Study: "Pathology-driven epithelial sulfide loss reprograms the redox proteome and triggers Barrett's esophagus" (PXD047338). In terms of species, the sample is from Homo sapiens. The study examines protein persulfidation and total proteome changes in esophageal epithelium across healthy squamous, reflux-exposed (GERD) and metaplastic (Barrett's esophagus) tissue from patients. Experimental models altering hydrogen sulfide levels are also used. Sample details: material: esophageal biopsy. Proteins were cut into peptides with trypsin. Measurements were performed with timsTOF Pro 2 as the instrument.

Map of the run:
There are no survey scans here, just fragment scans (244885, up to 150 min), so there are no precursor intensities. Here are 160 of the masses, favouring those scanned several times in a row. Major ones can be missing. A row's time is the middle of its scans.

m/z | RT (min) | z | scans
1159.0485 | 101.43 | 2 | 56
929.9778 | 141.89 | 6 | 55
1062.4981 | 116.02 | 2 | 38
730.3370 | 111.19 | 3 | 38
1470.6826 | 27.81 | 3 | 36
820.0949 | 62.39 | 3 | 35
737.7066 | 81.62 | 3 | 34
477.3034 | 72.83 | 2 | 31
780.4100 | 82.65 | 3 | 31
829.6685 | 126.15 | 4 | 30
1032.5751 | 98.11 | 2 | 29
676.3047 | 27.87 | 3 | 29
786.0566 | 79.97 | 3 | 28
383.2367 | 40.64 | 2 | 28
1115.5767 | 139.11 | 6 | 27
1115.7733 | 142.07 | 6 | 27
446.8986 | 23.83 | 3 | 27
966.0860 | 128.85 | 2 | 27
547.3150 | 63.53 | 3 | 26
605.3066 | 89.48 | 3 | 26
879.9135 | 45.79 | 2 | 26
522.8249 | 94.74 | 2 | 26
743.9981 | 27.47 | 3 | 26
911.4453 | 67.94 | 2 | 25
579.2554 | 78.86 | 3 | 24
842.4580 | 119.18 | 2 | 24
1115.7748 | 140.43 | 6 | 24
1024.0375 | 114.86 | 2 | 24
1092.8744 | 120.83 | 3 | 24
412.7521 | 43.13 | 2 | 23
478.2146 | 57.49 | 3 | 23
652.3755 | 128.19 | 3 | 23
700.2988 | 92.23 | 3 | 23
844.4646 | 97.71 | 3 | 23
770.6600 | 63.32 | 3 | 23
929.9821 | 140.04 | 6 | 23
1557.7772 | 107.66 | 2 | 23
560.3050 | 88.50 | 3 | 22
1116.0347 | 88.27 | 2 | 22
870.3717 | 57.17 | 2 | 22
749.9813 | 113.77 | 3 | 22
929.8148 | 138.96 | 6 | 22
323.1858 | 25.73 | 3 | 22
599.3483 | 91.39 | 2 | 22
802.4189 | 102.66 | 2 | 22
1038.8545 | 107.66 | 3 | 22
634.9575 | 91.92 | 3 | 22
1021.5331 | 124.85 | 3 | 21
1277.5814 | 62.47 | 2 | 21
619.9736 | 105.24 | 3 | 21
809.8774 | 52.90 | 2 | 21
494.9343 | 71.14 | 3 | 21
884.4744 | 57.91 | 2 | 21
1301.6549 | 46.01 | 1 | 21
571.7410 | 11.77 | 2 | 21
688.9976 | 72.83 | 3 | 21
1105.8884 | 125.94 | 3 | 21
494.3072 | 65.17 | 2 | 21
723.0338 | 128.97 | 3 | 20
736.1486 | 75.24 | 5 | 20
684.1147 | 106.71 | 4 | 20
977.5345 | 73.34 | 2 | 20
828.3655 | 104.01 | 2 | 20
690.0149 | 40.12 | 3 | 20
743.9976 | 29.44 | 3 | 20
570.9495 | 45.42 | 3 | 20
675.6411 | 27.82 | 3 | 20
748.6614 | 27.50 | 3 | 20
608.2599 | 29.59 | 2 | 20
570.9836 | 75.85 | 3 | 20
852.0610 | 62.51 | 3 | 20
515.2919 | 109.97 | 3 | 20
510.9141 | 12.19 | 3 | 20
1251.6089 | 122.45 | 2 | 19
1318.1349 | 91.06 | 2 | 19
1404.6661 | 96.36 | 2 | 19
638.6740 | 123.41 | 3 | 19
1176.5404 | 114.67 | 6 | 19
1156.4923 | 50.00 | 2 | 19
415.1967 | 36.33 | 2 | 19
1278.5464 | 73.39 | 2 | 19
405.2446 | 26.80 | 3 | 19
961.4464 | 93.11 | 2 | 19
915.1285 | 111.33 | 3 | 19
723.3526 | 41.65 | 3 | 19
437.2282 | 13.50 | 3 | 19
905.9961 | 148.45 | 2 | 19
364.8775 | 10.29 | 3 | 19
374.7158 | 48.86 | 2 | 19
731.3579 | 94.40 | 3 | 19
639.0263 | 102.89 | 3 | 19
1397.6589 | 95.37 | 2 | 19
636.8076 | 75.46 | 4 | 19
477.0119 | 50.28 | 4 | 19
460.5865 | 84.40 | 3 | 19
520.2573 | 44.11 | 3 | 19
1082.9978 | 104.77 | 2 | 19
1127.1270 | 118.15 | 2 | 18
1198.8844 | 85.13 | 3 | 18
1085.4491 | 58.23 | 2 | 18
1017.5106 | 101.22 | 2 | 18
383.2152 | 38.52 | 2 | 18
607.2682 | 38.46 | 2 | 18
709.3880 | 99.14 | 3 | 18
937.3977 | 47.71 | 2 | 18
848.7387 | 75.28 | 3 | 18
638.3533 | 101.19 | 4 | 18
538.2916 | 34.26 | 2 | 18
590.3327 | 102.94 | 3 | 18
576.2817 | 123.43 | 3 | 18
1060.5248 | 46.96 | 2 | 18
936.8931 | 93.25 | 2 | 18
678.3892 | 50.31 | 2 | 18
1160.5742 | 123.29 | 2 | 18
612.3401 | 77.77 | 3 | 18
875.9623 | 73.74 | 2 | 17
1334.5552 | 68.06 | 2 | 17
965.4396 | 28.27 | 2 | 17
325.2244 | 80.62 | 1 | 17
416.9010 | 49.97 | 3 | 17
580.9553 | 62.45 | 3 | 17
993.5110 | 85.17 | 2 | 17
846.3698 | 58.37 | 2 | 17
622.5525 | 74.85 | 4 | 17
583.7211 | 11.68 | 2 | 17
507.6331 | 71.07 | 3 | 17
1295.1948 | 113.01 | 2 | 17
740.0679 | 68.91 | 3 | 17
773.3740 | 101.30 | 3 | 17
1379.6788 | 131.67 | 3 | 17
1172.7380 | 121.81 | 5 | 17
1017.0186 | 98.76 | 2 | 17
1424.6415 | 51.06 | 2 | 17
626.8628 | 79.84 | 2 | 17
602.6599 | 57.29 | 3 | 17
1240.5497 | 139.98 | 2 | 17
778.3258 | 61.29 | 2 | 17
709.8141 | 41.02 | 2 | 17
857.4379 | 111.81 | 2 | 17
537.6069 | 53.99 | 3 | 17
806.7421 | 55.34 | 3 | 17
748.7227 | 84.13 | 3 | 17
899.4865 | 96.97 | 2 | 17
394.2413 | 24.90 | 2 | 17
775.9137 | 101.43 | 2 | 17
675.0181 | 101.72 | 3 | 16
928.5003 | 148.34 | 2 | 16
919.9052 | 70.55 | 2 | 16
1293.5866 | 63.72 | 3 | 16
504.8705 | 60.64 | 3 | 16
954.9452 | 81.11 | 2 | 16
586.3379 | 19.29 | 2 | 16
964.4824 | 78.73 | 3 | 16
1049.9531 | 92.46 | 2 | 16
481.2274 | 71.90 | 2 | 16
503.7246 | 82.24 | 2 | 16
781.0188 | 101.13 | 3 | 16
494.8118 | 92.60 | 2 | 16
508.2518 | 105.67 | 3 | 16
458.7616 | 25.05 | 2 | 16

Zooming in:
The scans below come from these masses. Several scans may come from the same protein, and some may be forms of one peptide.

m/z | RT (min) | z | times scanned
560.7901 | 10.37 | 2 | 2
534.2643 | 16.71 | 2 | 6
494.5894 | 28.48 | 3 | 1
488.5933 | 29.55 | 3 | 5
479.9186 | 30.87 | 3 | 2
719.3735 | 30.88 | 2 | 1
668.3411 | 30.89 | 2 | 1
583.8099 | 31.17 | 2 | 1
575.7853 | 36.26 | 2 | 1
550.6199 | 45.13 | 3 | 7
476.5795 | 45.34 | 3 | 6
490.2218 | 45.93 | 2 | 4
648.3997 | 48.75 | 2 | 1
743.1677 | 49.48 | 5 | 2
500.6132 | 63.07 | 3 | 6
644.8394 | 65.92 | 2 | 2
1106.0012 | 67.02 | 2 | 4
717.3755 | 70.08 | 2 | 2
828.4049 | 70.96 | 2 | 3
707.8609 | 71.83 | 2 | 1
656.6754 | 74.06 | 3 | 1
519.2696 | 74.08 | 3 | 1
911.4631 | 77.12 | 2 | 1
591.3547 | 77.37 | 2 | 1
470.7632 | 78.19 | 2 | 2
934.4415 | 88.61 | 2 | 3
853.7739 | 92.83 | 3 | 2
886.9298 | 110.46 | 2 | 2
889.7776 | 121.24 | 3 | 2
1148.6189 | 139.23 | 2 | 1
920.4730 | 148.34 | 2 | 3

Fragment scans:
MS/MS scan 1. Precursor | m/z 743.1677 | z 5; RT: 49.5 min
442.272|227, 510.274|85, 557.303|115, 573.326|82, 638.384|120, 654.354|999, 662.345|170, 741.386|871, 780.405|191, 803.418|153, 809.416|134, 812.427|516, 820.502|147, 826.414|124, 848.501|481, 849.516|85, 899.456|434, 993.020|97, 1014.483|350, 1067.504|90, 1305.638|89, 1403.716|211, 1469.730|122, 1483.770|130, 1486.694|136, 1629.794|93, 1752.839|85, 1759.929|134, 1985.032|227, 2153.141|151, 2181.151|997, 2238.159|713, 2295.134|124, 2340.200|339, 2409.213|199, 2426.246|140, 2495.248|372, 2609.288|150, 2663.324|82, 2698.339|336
Identified fragments: y4+ at 442.272, y5+ at 557.303, y6+ at 654.354, y7+ at 741.386, y8+ at 812.427, y9+ at 899.456, y10+ at 1014.483, b5+ at 510.274, b6+ at 638.384, b8+ at 848.501, b11++ at 573.326, b13+ at 1403.716, b18+ at 1985.032, b18++ at 993.020, b18+++ at 662.345, b20+ at 2181.151, b21+ at 2238.159, b22+++ at 780.405, b23+ at 2426.246, b23+++ at 809.416, b26+ at 2698.339, y11-H2O+ at 1067.504, b23-NH3+ at 2409.213, b24-H2O+ at 2495.248, b25-H2O+ at 2609.288, b25-NH3++ at 1305.638, a20+ at 2153.141
ID: GRPQAKPIPEAEEAQRPEPVGTSSNADSASPDLGPR
Confidence: 90%
Protein: Epidermal growth factor receptor kinase substrate 8-like protein 1 (EPS8L1, Q8TE68)

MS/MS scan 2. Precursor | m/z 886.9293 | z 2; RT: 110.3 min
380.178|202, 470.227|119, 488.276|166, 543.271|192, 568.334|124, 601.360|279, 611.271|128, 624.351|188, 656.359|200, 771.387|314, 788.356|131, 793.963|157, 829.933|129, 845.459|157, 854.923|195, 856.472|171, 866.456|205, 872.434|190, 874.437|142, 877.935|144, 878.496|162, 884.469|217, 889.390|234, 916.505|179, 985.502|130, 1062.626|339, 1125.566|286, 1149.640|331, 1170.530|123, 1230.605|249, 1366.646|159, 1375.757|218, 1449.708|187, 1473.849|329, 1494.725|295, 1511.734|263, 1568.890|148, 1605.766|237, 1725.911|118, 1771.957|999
Identified fragments: y3+ at 380.178, y7+ at 788.356, y8+ at 889.390, b6+ at 543.271, b7+ at 656.359, b8+ at 771.387, b9+ at 884.469, b10+ at 985.502, b13+ at 1230.605, b15+ at 1494.725, b9-H2O+ at 866.456, b12-H2O+ at 1125.566, a9+ at 856.472, parent-H2O++ at 877.935
ID: LGISGDIDLTSASYTM[Oxidation]I
Confidence: 99%
Protein: Galectin-3 (LGALS3, P17931)

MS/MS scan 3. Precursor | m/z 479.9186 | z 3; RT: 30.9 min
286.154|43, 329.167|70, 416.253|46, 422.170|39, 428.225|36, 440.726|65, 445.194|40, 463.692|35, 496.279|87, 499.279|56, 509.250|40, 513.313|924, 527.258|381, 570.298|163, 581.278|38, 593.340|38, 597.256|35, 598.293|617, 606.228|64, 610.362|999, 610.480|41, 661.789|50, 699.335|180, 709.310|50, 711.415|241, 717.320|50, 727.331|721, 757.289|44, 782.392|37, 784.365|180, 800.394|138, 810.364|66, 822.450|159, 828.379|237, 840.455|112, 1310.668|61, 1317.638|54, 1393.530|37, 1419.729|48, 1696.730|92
Identified fragments: y4+ at 513.313, y5+ at 610.362, y6+ at 711.415, y7+ at 840.455, b5+ at 527.258, b6+ at 598.293, b7+ at 727.331, b8+ at 828.379, y2-NH3+ at 286.154, y4-NH3+ at 496.279, y5-NH3+ at 593.340, y7-H2O+ at 822.450, b5-H2O+ at 509.250, b6-NH3+ at 581.278, b8-H2O+ at 810.364, a6+ at 570.298, a7+ at 699.335
ID: DRSPAAETPPLQR
Confidence: 90%
Protein: Epidermal growth factor receptor kinase substrate 8-like protein 1 (EPS8L1, Q8TE68)

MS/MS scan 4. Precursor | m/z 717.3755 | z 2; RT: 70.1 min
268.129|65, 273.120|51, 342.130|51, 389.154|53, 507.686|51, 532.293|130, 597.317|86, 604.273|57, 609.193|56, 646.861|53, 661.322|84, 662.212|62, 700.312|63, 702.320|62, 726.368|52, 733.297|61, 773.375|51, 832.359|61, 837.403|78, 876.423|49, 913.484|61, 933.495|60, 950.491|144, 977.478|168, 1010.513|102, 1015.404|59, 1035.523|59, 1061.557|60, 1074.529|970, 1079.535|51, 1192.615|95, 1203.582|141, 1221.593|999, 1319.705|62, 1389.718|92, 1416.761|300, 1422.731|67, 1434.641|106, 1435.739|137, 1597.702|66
Identified fragments: y4+ at 532.293, y7+ at 876.423, y8+ at 977.478, y9+ at 1074.529, y10+ at 1221.593, y10-H2O+ at 1203.582
ID: LVFPTSQEPLM[Oxidation]R
Confidence: 99%
Protein: Cytosolic phospholipase A2 beta (PLA2G4B, P0C869)

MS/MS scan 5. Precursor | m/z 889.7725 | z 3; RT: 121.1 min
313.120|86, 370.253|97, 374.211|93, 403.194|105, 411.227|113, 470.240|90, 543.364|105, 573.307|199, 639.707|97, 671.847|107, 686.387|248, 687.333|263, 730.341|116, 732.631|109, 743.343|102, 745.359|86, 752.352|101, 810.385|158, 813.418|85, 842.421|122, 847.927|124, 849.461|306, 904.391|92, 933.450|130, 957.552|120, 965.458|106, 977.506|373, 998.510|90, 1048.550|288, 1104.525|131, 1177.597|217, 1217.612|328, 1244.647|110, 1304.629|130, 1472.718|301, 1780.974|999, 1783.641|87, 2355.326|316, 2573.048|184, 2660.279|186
Identified fragments: y3+ at 374.211, y5+ at 573.307, y6+ at 686.387, y7+ at 849.461, y8+ at 977.506, y9+ at 1048.550, y10+ at 1177.597, b7+ at 743.343, b8+ at 842.421, b10+ at 1104.525, b11+ at 1217.612, b12+ at 1304.629, b4-NH3+ at 411.227, b14-H2O+ at 1472.718
ID: VLSQEGEVDFLSSVEAQYIQAQAR
Confidence: 99%
Protein: Protein FAM83A (FAM83A, Q86UY5)

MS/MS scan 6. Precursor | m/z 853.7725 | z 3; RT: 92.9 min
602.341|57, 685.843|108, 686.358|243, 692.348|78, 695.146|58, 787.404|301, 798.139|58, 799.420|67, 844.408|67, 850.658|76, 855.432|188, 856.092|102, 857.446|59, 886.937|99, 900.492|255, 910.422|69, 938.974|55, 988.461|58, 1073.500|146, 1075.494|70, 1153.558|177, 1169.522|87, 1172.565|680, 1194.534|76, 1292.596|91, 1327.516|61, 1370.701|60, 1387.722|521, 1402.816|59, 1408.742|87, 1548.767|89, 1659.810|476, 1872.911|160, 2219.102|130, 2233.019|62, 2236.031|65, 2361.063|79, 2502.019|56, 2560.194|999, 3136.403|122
Identified fragments: y6+ at 686.358, y7+ at 787.404, y8+ at 900.492, y12+ at 1387.722, b9+ at 910.422, b10+ at 1073.500, b11+ at 1172.565, b15+ at 1659.810, b16++ at 886.937, y12-NH3+ at 1370.701, y12-NH3++ at 685.843
ID: VRDPAGQEGYVPYNILTPYPGPR
Confidence: 90%
Protein: Epidermal growth factor receptor kinase substrate 8-like protein 1 (EPS8L1, Q8TE68)

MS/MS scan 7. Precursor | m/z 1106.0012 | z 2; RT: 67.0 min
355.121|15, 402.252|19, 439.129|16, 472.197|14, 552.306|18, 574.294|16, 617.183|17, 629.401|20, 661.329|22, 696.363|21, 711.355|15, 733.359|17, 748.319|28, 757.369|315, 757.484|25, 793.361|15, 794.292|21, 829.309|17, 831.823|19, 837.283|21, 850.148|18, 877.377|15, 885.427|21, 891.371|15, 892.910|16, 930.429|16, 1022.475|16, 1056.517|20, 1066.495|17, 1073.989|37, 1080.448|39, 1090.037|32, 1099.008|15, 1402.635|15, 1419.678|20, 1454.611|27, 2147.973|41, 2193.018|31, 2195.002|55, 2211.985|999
Identified fragments: y7+ at 757.369, y10+ at 1056.517, b7+ at 793.361, b14+ at 1454.611
ID: NGMTLLM[Dioxidation]M[Oxidation]GSADALPEEPSAK
Confidence: 25%
Alternatives: NGM[Dioxidation]TLLMM[Oxidation]GSADALPEEPSAK [10%]; NGM[Dioxidation]TLLM[Oxidation]MGSADALPEEPSAK [5%]; something unlisted [60%]
These differ only in where the modification sits.
Protein: Ubiquitin carboxyl-terminal hydrolase 14 (USP14, P54578), if the peptide is right

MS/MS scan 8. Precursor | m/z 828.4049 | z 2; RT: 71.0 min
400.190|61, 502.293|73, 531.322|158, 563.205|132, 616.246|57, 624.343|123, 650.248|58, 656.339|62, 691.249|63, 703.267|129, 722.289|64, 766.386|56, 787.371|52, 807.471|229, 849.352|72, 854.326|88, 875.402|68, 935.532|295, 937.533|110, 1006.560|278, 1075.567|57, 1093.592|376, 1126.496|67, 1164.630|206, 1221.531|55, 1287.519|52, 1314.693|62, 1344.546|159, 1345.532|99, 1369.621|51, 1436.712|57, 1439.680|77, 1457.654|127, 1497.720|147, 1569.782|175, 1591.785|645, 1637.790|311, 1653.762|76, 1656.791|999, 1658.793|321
Identified fragments: y5+ at 531.322, y7+ at 807.471, y8+ at 935.532, y9+ at 1006.560, y10+ at 1093.592, y11+ at 1164.630, y12++ at 656.339, y14+ at 1497.720, b6+ at 563.205, b7+ at 650.248, b9+ at 849.352, y10-H2O+ at 1075.567, b8-H2O+ at 703.267
ID: ASGEM[Oxidation]ASAQYITAALR
Confidence: 99%
Protein: Ubiquitin carboxyl-terminal hydrolase 14 (USP14, P54578)

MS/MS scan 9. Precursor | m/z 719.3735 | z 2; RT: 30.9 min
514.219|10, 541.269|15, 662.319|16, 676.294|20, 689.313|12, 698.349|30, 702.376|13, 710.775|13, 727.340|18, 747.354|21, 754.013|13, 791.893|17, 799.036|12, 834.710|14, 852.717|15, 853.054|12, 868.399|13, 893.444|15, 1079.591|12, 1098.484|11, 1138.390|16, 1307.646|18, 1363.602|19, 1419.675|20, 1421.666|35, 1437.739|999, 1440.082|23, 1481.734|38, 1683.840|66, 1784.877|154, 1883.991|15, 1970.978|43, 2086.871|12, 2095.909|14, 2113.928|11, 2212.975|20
Identified fragments: y10+ at 1079.591, b7+ at 727.340, parent+ at 1437.739
ID: DRSPAAETPPLQR
Confidence: 60%
Alternatives: something unlisted [40%]
Protein: Epidermal growth factor receptor kinase substrate 8-like protein 1 (EPS8L1, Q8TE68), if the peptide is right

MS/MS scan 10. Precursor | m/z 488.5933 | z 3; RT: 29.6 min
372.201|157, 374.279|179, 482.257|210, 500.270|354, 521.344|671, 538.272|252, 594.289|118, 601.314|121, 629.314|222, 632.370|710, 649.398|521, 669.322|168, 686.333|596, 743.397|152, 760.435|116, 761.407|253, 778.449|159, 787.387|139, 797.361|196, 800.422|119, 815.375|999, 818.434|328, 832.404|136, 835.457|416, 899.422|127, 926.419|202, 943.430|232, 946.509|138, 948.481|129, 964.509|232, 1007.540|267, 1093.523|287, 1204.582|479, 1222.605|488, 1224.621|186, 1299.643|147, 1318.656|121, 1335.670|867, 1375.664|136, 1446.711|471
Identified fragments: y3+ at 374.279, y4+ at 521.344, y5+ at 649.398, y6+ at 778.449, y7+ at 835.457, y8+ at 964.509, y10+ at 1222.605, y11+ at 1335.670, b4+ at 500.270, b5+ at 629.314, b6+ at 686.333, b7+ at 815.375, b8+ at 943.430, y5-NH3+ at 632.370, y6-H2O+ at 760.435, y6-NH3+ at 761.407, y7-NH3+ at 818.434, y8-H2O+ at 946.509, y9-H2O++ at 538.272, y10-H2O+ at 1204.582, y11-NH3+ at 1318.656, b4-H2O+ at 482.257, b6-NH3+ at 669.322, b7-H2O+ at 797.361, b8-NH3+ at 926.419, b11-H2O+ at 1299.643, a5+ at 601.314
ID: KLEEEGEQFVKK
Confidence: 99%
Protein: Sterol carrier protein 2 (SCP2, P22307)

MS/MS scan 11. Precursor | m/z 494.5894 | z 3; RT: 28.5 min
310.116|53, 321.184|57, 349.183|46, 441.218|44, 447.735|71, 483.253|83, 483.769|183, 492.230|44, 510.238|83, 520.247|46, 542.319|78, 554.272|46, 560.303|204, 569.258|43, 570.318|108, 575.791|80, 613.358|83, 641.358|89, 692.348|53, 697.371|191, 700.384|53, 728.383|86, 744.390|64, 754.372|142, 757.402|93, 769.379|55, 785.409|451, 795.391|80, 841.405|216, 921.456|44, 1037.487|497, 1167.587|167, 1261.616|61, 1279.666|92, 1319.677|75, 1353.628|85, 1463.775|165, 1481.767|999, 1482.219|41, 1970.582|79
Identified fragments: y5+ at 560.303, y6+ at 697.371, y6++ at 349.183, y7+ at 754.372, y8+ at 841.405, b4+ at 570.318, b5+ at 641.358, b5++ at 321.184, b6+ at 728.383, b7+ at 785.409, b9+ at 1037.487, b10++ at 575.791, b9-H2O++ at 510.238, b11-NH3+ at 1261.616, a4+ at 542.319, a5+ at 613.358, a6+ at 700.384, parent+ at 1481.767, internal GHD at 310.116
ID: LRNWASGHDLQGK
Confidence: 99%
Protein: NADH dehydrogenase [ubiquinone] 1 alpha subcomplex subunit 7 (NDUFA7, O95182)

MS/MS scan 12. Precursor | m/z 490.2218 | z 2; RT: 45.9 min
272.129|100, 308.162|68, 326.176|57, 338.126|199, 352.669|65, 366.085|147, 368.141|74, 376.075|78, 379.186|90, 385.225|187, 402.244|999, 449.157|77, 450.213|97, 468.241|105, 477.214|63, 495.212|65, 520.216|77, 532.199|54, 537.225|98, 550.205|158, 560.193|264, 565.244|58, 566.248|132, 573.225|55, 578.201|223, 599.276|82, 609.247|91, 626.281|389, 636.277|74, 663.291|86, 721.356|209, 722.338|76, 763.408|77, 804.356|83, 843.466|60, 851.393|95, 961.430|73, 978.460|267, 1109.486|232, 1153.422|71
Identified fragments: no assignments
ID: no reliable match

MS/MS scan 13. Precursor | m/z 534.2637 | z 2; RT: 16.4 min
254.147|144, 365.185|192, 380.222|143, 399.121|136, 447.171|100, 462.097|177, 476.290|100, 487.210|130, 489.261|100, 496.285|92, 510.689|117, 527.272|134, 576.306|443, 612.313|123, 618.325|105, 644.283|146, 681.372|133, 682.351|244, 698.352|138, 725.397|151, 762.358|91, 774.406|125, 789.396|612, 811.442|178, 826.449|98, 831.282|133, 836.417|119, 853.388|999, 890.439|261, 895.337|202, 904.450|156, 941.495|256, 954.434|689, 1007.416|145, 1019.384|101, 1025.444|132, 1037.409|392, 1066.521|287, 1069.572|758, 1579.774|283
Identified fragments: y3+ at 365.185, y8+ at 853.388, y9+ at 954.434, y6-CH4SO+ at 618.325, y8-CH4SO+ at 789.396, y9-CH4SO+ at 890.439, b3-H2O+ at 254.147
ID: ITGNM[Oxidation]GLAM[Oxidation]K
Confidence: 90%
Protein: Sterol carrier protein 2 (SCP2, P22307)

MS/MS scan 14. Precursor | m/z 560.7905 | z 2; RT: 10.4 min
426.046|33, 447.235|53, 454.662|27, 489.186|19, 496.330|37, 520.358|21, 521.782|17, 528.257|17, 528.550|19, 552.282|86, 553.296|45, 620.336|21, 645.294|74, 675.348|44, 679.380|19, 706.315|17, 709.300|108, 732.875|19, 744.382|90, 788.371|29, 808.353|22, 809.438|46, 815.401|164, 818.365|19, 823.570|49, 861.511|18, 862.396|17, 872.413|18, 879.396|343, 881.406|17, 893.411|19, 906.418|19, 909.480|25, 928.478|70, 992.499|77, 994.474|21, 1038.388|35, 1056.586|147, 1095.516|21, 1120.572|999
Identified fragments: y4+ at 447.235, y6+ at 709.300, y7+ at 808.353, y8+ at 879.396, y9+ at 992.499, y8-NH3+ at 862.396, b8-NH3+ at 872.413, b9-H2O+ at 928.478, parent-NH3++ at 552.282
ID: KLAVM[Oxidation]DSQGR
Confidence: 99%
Protein: Epidermal growth factor receptor kinase substrate 8-like protein 1 (EPS8L1, Q8TE68)

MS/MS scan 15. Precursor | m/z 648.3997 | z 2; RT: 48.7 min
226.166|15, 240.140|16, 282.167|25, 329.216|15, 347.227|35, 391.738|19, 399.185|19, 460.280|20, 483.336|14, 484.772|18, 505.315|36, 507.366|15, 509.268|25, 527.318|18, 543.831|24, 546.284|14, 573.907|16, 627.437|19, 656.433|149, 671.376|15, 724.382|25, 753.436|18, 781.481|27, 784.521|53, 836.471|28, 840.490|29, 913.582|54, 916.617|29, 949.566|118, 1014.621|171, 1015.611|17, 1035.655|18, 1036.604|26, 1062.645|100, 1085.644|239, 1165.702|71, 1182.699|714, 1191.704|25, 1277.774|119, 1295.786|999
Identified fragments: y3+ at 347.227, y6+ at 656.433, y7+ at 784.521, y8+ at 913.582, y9+ at 1014.621, y10+ at 1085.644, y11+ at 1182.699, b8+ at 836.471, b9+ at 949.566, b10+ at 1062.645, y3-H2O+ at 329.216, parent+ at 1295.786, internal PATE at 399.185
ID: LPATEKPVLLSK
Confidence: 99%
Protein: Hypoxia up-regulated protein 1 (HYOU1, Q9Y4L1)

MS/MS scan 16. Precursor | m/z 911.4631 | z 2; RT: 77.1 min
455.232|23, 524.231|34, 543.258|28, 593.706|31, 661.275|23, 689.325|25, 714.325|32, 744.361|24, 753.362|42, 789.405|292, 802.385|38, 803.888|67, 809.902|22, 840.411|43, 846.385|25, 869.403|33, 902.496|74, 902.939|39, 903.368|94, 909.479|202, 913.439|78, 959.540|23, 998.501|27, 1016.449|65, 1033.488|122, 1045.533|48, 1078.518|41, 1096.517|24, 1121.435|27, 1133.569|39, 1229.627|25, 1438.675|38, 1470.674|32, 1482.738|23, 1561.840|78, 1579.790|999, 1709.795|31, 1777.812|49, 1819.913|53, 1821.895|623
Identified fragments: y7+ at 789.405, y8+ at 902.496, y11+ at 1133.569, b6+ at 689.325, b10+ at 1033.488, y14-NH3++ at 744.361, b5-NH3+ at 543.258, b9-NH3+ at 903.368, b10-NH3+ at 1016.449, parent-NH3++ at 902.939, parent+ at 1821.895
ID: GFLNQESSGIPSSLETR
Confidence: 60%
Alternatives: something unlisted [40%]
Protein: Polyunsaturated fatty acid lipoxygenase ALOX15B (ALOX15B, O15296), if the peptide is right

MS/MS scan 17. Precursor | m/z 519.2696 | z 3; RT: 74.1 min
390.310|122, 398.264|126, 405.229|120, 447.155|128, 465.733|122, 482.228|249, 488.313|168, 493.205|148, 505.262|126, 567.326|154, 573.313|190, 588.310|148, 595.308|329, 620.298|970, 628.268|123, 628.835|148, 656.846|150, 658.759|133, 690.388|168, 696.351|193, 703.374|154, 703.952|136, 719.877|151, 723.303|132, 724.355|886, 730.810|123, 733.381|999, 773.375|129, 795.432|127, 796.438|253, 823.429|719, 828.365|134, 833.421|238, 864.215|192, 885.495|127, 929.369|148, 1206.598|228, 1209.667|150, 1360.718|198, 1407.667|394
Identified fragments: y4+ at 505.262, y5+ at 620.298, y6+ at 733.381, b4+ at 482.228, b5+ at 595.308, b6+ at 724.355, b7+ at 823.429, b12-H2O++ at 696.351, a7+ at 795.432
ID: [Gln->pyro-Glu]-QRDVLEVLDDSRK
Confidence: 90%
Protein: Epidermal growth factor receptor kinase substrate 8-like protein 1 (EPS8L1, Q8TE68)

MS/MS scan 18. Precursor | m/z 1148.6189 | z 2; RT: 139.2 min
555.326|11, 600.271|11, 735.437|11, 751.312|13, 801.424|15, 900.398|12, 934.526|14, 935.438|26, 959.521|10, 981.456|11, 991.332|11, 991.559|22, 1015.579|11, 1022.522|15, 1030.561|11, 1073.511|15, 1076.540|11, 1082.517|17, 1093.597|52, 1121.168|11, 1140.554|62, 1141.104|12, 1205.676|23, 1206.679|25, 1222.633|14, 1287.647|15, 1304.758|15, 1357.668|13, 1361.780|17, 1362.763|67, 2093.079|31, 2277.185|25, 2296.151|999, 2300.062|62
Identified fragments: y6+ at 735.437, y8+ at 934.526, y9+ at 991.559, y11+ at 1205.676, y12+ at 1304.758, y13+ at 1361.780, y19++ at 959.521, b8+ at 751.312, b10+ at 935.438, b12-H2O+ at 1073.511, b14-H2O+ at 1287.647, y11+ M+1 at 1206.679
ID: GFSSGTVDALGVLTGAQLFSLQK
Confidence: 90%
Protein: Epidermal growth factor receptor kinase substrate 8-like protein 1 (EPS8L1, Q8TE68)

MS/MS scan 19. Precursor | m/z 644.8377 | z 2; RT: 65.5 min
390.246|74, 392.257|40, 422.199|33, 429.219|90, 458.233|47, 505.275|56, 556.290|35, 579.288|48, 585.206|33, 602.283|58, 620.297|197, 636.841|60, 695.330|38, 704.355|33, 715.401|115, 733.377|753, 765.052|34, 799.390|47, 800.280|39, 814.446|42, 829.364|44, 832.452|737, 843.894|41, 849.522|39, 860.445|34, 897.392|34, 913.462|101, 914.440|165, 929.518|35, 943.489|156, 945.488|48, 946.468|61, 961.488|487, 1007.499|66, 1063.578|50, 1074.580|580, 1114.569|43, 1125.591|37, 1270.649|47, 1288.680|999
Relative to scan 17, the neutral mass is about 267.13 Da lighter. Shared peaks include scan 17's y4+, y5+ and y6+. Moved by the same mass: scan 17's b7+ to 556.290 (b5+ here).
Identified fragments: y3+ at 390.246, y4+ at 505.275, y5+ at 620.297, y6+ at 733.377, y7+ at 832.452, y8+ at 961.488, y9+ at 1074.580, b5+ at 556.290, y5-H2O+ at 602.283, y7-H2O+ at 814.446, y8-H2O+ at 943.489
ID: DVLEVLDDSRK
Confidence: 99%
Protein: Epidermal growth factor receptor kinase substrate 8-like protein 1 (EPS8L1, Q8TE68)

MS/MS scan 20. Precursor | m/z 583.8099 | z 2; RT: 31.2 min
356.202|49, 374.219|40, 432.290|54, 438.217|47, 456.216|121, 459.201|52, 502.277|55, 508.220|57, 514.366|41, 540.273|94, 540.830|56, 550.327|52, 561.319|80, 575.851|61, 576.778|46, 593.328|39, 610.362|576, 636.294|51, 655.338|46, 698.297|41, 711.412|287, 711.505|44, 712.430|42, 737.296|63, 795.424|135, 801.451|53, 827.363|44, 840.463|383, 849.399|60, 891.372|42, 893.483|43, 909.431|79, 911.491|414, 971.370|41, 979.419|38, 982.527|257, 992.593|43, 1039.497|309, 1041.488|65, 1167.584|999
Relative to scan 3, the neutral mass is about 271.13 Da lighter. The peaks in common include that scan's y5+, y6+ and y7+.
Identified fragments: y5+ at 610.362, y6+ at 711.412, y7+ at 840.463, y8+ at 911.491, y9+ at 982.527, y8-H2O+ at 893.483, b7-H2O+ at 636.294
ID: SPAAETPPLQR
Confidence: 99%
Protein: Epidermal growth factor receptor kinase substrate 8-like protein 1 (EPS8L1, Q8TE68)

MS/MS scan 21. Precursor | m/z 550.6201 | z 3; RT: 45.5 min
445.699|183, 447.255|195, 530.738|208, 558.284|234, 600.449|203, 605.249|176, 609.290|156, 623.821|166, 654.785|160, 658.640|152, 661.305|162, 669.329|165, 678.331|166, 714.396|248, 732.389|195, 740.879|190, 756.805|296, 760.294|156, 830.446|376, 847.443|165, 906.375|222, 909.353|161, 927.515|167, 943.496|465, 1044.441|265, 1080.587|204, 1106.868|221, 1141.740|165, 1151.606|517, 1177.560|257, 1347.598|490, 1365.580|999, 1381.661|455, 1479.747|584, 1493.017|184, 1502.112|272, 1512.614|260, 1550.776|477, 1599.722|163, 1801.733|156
Identified fragments: y7+ at 943.496, y8+ at 1080.587, y9+ at 1151.606, y12+ at 1479.747, y13+ at 1550.776
ID: VAVNDAHLLQYNHR
Confidence: 90%
Protein: Galectin-3 (LGALS3, P17931)

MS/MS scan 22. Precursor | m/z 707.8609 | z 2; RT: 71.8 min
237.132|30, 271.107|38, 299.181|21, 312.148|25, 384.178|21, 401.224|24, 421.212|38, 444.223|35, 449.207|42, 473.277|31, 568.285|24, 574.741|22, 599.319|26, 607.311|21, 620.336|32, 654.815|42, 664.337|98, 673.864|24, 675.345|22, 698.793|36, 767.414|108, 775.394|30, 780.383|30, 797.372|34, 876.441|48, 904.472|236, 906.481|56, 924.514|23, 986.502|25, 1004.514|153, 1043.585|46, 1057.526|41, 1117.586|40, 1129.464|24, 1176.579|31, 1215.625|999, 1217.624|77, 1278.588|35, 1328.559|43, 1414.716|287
Identified fragments: y4+ at 473.277, y6+ at 767.414, y7+ at 904.472, y10+ at 1215.625, y7-NH3++ at 444.223, y8-NH3+ at 986.502, y10-H2O++ at 599.319, parent+ at 1414.716
ID: AQPDVHFFQGLR
Confidence: 90%
Protein: Epidermal growth factor receptor kinase substrate 8-like protein 1 (EPS8L1, Q8TE68)

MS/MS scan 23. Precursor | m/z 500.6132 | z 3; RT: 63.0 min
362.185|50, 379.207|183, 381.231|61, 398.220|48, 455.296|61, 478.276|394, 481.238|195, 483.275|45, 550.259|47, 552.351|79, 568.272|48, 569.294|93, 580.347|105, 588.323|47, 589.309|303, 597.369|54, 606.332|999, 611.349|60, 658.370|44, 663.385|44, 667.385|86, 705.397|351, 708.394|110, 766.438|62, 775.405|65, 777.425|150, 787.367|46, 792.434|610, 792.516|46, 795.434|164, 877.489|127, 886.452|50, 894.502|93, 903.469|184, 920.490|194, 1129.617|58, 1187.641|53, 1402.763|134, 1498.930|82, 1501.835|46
Identified fragments: y3+ at 379.207, y4+ at 478.276, y5+ at 606.332, y6+ at 705.397, y7+ at 792.434, y8+ at 920.490, y11+ at 1187.641, y12++ at 658.370, y13+ at 1402.763, b6+ at 580.347, b7+ at 708.394, b8+ at 795.434, b8++ at 398.220, b9+ at 894.502, y3-NH3+ at 362.185, y5-NH3+ at 589.309, y7-NH3+ at 775.405, y8-NH3+ at 903.469, b8-H2O+ at 777.425, a6+ at 552.351
ID: PSKGPLQSVQVFGR
Confidence: 99%
Protein: Small ribosomal subunit protein uS9 (RPS16, P62249)

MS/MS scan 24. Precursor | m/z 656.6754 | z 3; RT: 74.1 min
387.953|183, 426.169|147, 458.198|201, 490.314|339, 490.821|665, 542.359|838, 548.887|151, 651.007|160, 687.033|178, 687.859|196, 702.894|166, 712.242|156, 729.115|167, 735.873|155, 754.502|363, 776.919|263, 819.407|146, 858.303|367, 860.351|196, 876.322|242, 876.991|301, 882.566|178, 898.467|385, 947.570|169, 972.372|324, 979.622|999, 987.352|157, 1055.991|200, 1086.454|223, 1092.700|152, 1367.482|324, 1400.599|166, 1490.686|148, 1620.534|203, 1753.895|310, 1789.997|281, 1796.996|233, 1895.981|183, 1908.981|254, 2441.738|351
Identified fragments: y5+ at 542.359, y7+ at 754.502, y8+ at 882.566, y9+ at 979.622, y9++ at 490.314, y10+ at 1092.700, y14++ at 776.919, y16++ at 898.467, b8+ at 876.322, b10+ at 1086.454, b8-H2O+ at 858.303, b9-NH3+ at 972.372, parent-NH3+++ at 651.007
ID: ATNESEDEIPQLVPIGKK
Confidence: 90%
Protein: Ribosomal L1 domain-containing protein 1 (RSL1D1, O76021)

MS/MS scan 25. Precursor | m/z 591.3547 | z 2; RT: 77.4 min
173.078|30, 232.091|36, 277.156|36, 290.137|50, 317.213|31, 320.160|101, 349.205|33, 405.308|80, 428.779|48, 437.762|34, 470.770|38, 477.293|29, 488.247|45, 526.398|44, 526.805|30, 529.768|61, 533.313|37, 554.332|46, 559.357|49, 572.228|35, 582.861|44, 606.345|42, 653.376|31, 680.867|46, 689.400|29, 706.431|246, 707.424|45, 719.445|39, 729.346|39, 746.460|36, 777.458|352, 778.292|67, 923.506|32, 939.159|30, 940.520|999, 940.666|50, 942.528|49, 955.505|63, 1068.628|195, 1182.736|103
Identified fragments: y5+ at 559.357, y6+ at 706.431, y7+ at 777.458, y8+ at 940.520, y8++ at 470.770, y9+ at 1068.628, y6-NH3+ at 689.400, y8-NH3+ at 923.506
ID: IKYAFSLLAR
Confidence: 99%
Protein: Epidermal growth factor receptor kinase substrate 8-like protein 1 (EPS8L1, Q8TE68)

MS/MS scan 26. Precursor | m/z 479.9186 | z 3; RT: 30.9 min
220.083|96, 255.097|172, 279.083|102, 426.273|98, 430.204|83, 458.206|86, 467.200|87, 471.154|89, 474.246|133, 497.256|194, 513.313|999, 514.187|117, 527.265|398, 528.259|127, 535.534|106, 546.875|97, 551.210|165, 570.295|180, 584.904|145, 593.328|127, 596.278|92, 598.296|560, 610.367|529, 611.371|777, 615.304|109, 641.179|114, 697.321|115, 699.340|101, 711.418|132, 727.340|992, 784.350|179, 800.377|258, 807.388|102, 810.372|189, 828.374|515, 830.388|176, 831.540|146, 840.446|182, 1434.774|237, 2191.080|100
Same precursor as scan 3 and at about the same time. Recurring here: scan 3's b5+, b6+, b7+, b8+, y4+, y5+, y6+ and y7+.
Identified fragments: y4+ at 513.313, y5+ at 610.367, y6+ at 711.418, y7+ at 840.446, b5+ at 527.265, b6+ at 598.296, b7+ at 727.340, b8+ at 828.374, b8-H2O+ at 810.372, a7+ at 699.340, parent-NH3+++ at 474.246
ID: DRSPAAETPPLQR
Confidence: 90%
Protein: Epidermal growth factor receptor kinase substrate 8-like protein 1 (EPS8L1, Q8TE68)

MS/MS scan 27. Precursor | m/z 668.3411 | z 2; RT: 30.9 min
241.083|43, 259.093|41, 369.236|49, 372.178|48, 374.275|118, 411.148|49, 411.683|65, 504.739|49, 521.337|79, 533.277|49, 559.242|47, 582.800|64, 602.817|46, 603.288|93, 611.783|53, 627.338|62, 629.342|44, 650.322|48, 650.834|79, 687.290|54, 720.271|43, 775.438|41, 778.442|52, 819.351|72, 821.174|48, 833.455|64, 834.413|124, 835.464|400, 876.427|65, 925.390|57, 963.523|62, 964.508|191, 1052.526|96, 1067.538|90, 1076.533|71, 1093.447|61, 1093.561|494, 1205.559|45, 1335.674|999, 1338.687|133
Compared with scan 10, the neutral mass is about 128.09 Da lighter. Recurring here: scan 10's y3+, y4+, y6+, y7+ and y8+. Shifted by that mass: that scan's b4+ to 372.178 (b3+ here), b7+ to 687.290 (b6+ here).
Identified fragments: y3+ at 374.275, y4+ at 521.337, y6+ at 778.442, y7+ at 835.464, y8+ at 964.508, y9+ at 1093.561, b3+ at 372.178, b6+ at 687.290, y9-NH3+ at 1076.533, y10-NH3+ at 1205.559, y10-NH3++ at 603.288, parent+ at 1335.674
ID: LEEEGEQFVKK
Confidence: 99%
Protein: Sterol carrier protein 2 (SCP2, P22307)

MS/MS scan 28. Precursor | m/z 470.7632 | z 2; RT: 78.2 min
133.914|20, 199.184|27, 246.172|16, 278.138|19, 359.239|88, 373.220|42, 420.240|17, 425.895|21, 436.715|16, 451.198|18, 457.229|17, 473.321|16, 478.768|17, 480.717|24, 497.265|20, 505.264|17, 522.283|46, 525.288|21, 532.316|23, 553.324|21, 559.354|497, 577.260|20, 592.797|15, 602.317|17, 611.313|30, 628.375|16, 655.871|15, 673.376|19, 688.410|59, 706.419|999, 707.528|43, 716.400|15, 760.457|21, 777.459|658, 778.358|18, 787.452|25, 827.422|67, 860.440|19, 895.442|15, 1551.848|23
Against scan 25, the neutral mass is about 241.18 Da lighter. Shared peaks include scan 25's y5+, y6+ and y7+.
Identified fragments: y3+ at 359.239, y5+ at 559.354, y6+ at 706.419, y7+ at 777.459, y6-H2O+ at 688.410, b4-H2O+ at 451.198
ID: YAFSLLAR
Confidence: 99%
Protein: Epidermal growth factor receptor kinase substrate 8-like protein 1 (EPS8L1, Q8TE68)

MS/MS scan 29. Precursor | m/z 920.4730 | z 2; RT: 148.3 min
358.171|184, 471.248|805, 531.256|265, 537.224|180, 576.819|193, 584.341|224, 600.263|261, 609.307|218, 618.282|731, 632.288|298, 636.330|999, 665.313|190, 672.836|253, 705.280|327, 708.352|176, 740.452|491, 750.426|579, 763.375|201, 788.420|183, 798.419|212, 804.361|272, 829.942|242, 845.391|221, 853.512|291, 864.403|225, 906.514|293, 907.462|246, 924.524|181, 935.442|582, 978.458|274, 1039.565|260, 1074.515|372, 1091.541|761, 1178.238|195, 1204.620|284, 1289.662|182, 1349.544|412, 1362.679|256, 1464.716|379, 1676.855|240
Identified fragments: y6+ at 636.330, b6+ at 537.224, b10+ at 935.442, b12+ at 1091.541, b13+ at 1204.620, b15+ at 1362.679, b7-H2O+ at 618.282, b9-H2O+ at 804.361, internal TGAQ at 358.171
ID: GFSSGTVDALGVLTGAQLF
Confidence: 85%
Alternatives: something unlisted [15%]
Protein: Epidermal growth factor receptor kinase substrate 8-like protein 1 (EPS8L1, Q8TE68)

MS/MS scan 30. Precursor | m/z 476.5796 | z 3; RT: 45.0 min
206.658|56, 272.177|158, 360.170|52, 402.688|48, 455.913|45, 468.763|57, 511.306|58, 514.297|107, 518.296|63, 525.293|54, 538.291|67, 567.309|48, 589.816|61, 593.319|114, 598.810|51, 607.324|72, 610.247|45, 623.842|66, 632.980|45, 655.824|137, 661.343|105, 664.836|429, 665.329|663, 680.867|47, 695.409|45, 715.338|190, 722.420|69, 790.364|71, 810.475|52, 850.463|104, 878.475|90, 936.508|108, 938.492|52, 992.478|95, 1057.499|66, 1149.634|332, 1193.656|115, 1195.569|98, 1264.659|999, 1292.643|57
Identified fragments: y2+ at 272.177, y4+ at 514.297, y5+ at 661.343, y6+ at 790.364, y10++ at 607.324, y11++ at 664.836, y10-CH4SO+ at 1149.634, y10-NH3++ at 598.810, y11-H2O++ at 655.824
ID: VN[Deamidated]GRPLEM[Oxidation]IEPR
Confidence: 40%
Alternatives: something unlisted [60%]
Protein: Small ribosomal subunit protein uS9 (RPS16, P62249), if the peptide is right

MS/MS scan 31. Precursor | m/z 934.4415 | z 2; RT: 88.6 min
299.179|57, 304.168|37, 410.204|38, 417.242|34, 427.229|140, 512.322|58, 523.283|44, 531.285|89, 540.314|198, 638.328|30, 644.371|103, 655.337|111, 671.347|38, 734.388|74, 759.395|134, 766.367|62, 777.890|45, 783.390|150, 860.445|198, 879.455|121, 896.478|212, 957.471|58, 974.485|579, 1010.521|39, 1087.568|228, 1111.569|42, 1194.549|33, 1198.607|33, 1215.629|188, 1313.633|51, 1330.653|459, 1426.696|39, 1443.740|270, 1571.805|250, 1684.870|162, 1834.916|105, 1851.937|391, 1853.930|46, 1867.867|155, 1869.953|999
Identified fragments: y6+ at 734.388, parent+ at 1867.867
ID: FEGVELNTDEPPM[Oxidation]VFK
Confidence: 60%
Alternatives: something unlisted [40%]
Protein: Ubiquitin carboxyl-terminal hydrolase 14 (USP14, P54578), if the peptide is right

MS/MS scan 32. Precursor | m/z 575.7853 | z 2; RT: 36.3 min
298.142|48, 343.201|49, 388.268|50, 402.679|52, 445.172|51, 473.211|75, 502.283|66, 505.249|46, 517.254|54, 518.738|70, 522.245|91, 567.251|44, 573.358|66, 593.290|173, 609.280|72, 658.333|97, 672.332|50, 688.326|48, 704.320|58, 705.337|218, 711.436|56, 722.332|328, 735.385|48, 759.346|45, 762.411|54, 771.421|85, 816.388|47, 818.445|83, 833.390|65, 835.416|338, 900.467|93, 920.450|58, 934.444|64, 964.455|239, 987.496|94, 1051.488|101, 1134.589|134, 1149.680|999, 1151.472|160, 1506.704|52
Identified fragments: y5+ at 593.290, y6+ at 722.332, y7+ at 835.416, y8+ at 964.455, y9+ at 1051.488, y6-CH4SO+ at 658.333, y6-H2O+ at 704.320, y7-CH4SO+ at 771.421, y9-CH4SO+ at 987.496
ID: VSELEAVM[Oxidation]EK
Confidence: 99%
Protein: Epidermal growth factor receptor kinase substrate 8-like protein 1 (EPS8L1, Q8TE68)

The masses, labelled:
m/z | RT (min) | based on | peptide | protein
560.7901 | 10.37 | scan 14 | KLAVM[Oxidation]DSQGR | EPS8L1
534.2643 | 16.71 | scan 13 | ITGNM[Oxidation]GLAM[Oxidation]K | SCP2
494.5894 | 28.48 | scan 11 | LRNWASGHDLQGK | NDUFA7
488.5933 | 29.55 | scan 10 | KLEEEGEQFVKK | SCP2
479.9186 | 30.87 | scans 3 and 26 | DRSPAAETPPLQR | EPS8L1
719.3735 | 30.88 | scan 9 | DRSPAAETPPLQR (uncertain) | EPS8L1, if the peptide is right
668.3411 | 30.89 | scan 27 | LEEEGEQFVKK | SCP2
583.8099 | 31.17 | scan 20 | SPAAETPPLQR | EPS8L1
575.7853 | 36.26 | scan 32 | VSELEAVM[Oxidation]EK | EPS8L1
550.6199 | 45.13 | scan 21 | VAVNDAHLLQYNHR | LGALS3
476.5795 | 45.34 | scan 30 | VN[Deamidated]GRPLEM[Oxidation]IEPR (only a guess) | RPS16, if the peptide is right
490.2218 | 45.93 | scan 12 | not assigned | -
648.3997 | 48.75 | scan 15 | LPATEKPVLLSK | HYOU1
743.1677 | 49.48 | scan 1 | GRPQAKPIPEAEEAQRPEPVGTSSNADSASPDLGPR | EPS8L1
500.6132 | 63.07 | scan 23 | PSKGPLQSVQVFGR | RPS16
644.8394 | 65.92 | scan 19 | DVLEVLDDSRK | EPS8L1
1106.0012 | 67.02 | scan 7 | NGMTLLM[Dioxidation]M[Oxidation]GSADALPEEPSAK (only a guess) | USP14, if the peptide is right
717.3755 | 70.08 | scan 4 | LVFPTSQEPLM[Oxidation]R | PLA2G4B
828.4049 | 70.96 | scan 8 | ASGEM[Oxidation]ASAQYITAALR | USP14
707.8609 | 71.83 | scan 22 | AQPDVHFFQGLR | EPS8L1
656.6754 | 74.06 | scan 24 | ATNESEDEIPQLVPIGKK | RSL1D1
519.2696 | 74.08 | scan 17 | [Gln->pyro-Glu]-QRDVLEVLDDSRK | EPS8L1
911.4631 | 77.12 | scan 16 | GFLNQESSGIPSSLETR (uncertain) | ALOX15B, if the peptide is right
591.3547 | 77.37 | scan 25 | IKYAFSLLAR | EPS8L1
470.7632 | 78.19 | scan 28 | YAFSLLAR | EPS8L1
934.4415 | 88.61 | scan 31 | FEGVELNTDEPPM[Oxidation]VFK (uncertain) | USP14, if the peptide is right
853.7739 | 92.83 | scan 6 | VRDPAGQEGYVPYNILTPYPGPR | EPS8L1
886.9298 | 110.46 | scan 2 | LGISGDIDLTSASYTM[Oxidation]I | LGALS3
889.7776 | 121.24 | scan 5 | VLSQEGEVDFLSSVEAQYIQAQAR | FAM83A
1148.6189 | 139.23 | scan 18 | GFSSGTVDALGVLTGAQLFSLQK | EPS8L1
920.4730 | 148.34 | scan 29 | GFSSGTVDALGVLTGAQLF | EPS8L1

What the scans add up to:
- Scans 1, 3, 6, 14, 17, 18, 19, 20, 22, 25, 26, 28, 29 and 32: 13 peptides of Epidermal growth factor receptor kinase substrate 8-like protein 1 (EPS8L1, Q8TE68). These scans cover residues 61-70, 130-141, 180-192, 210-245, 323-332, 501-513, 517-539, 647-669 and 700-709 of its 723 residues. Scan 9 may belong here too.
- Scans 2 and 21: 2 peptides of Galectin-3 (LGALS3, P17931). These scans cover residues 211-224 and 234-250 of its 250 residues.
- Scans 10, 13 and 27: 3 peptides of Sterol carrier protein 2 (SCP2, P22307). These scans cover residues 443-454 and 525-534 of its 547 residues.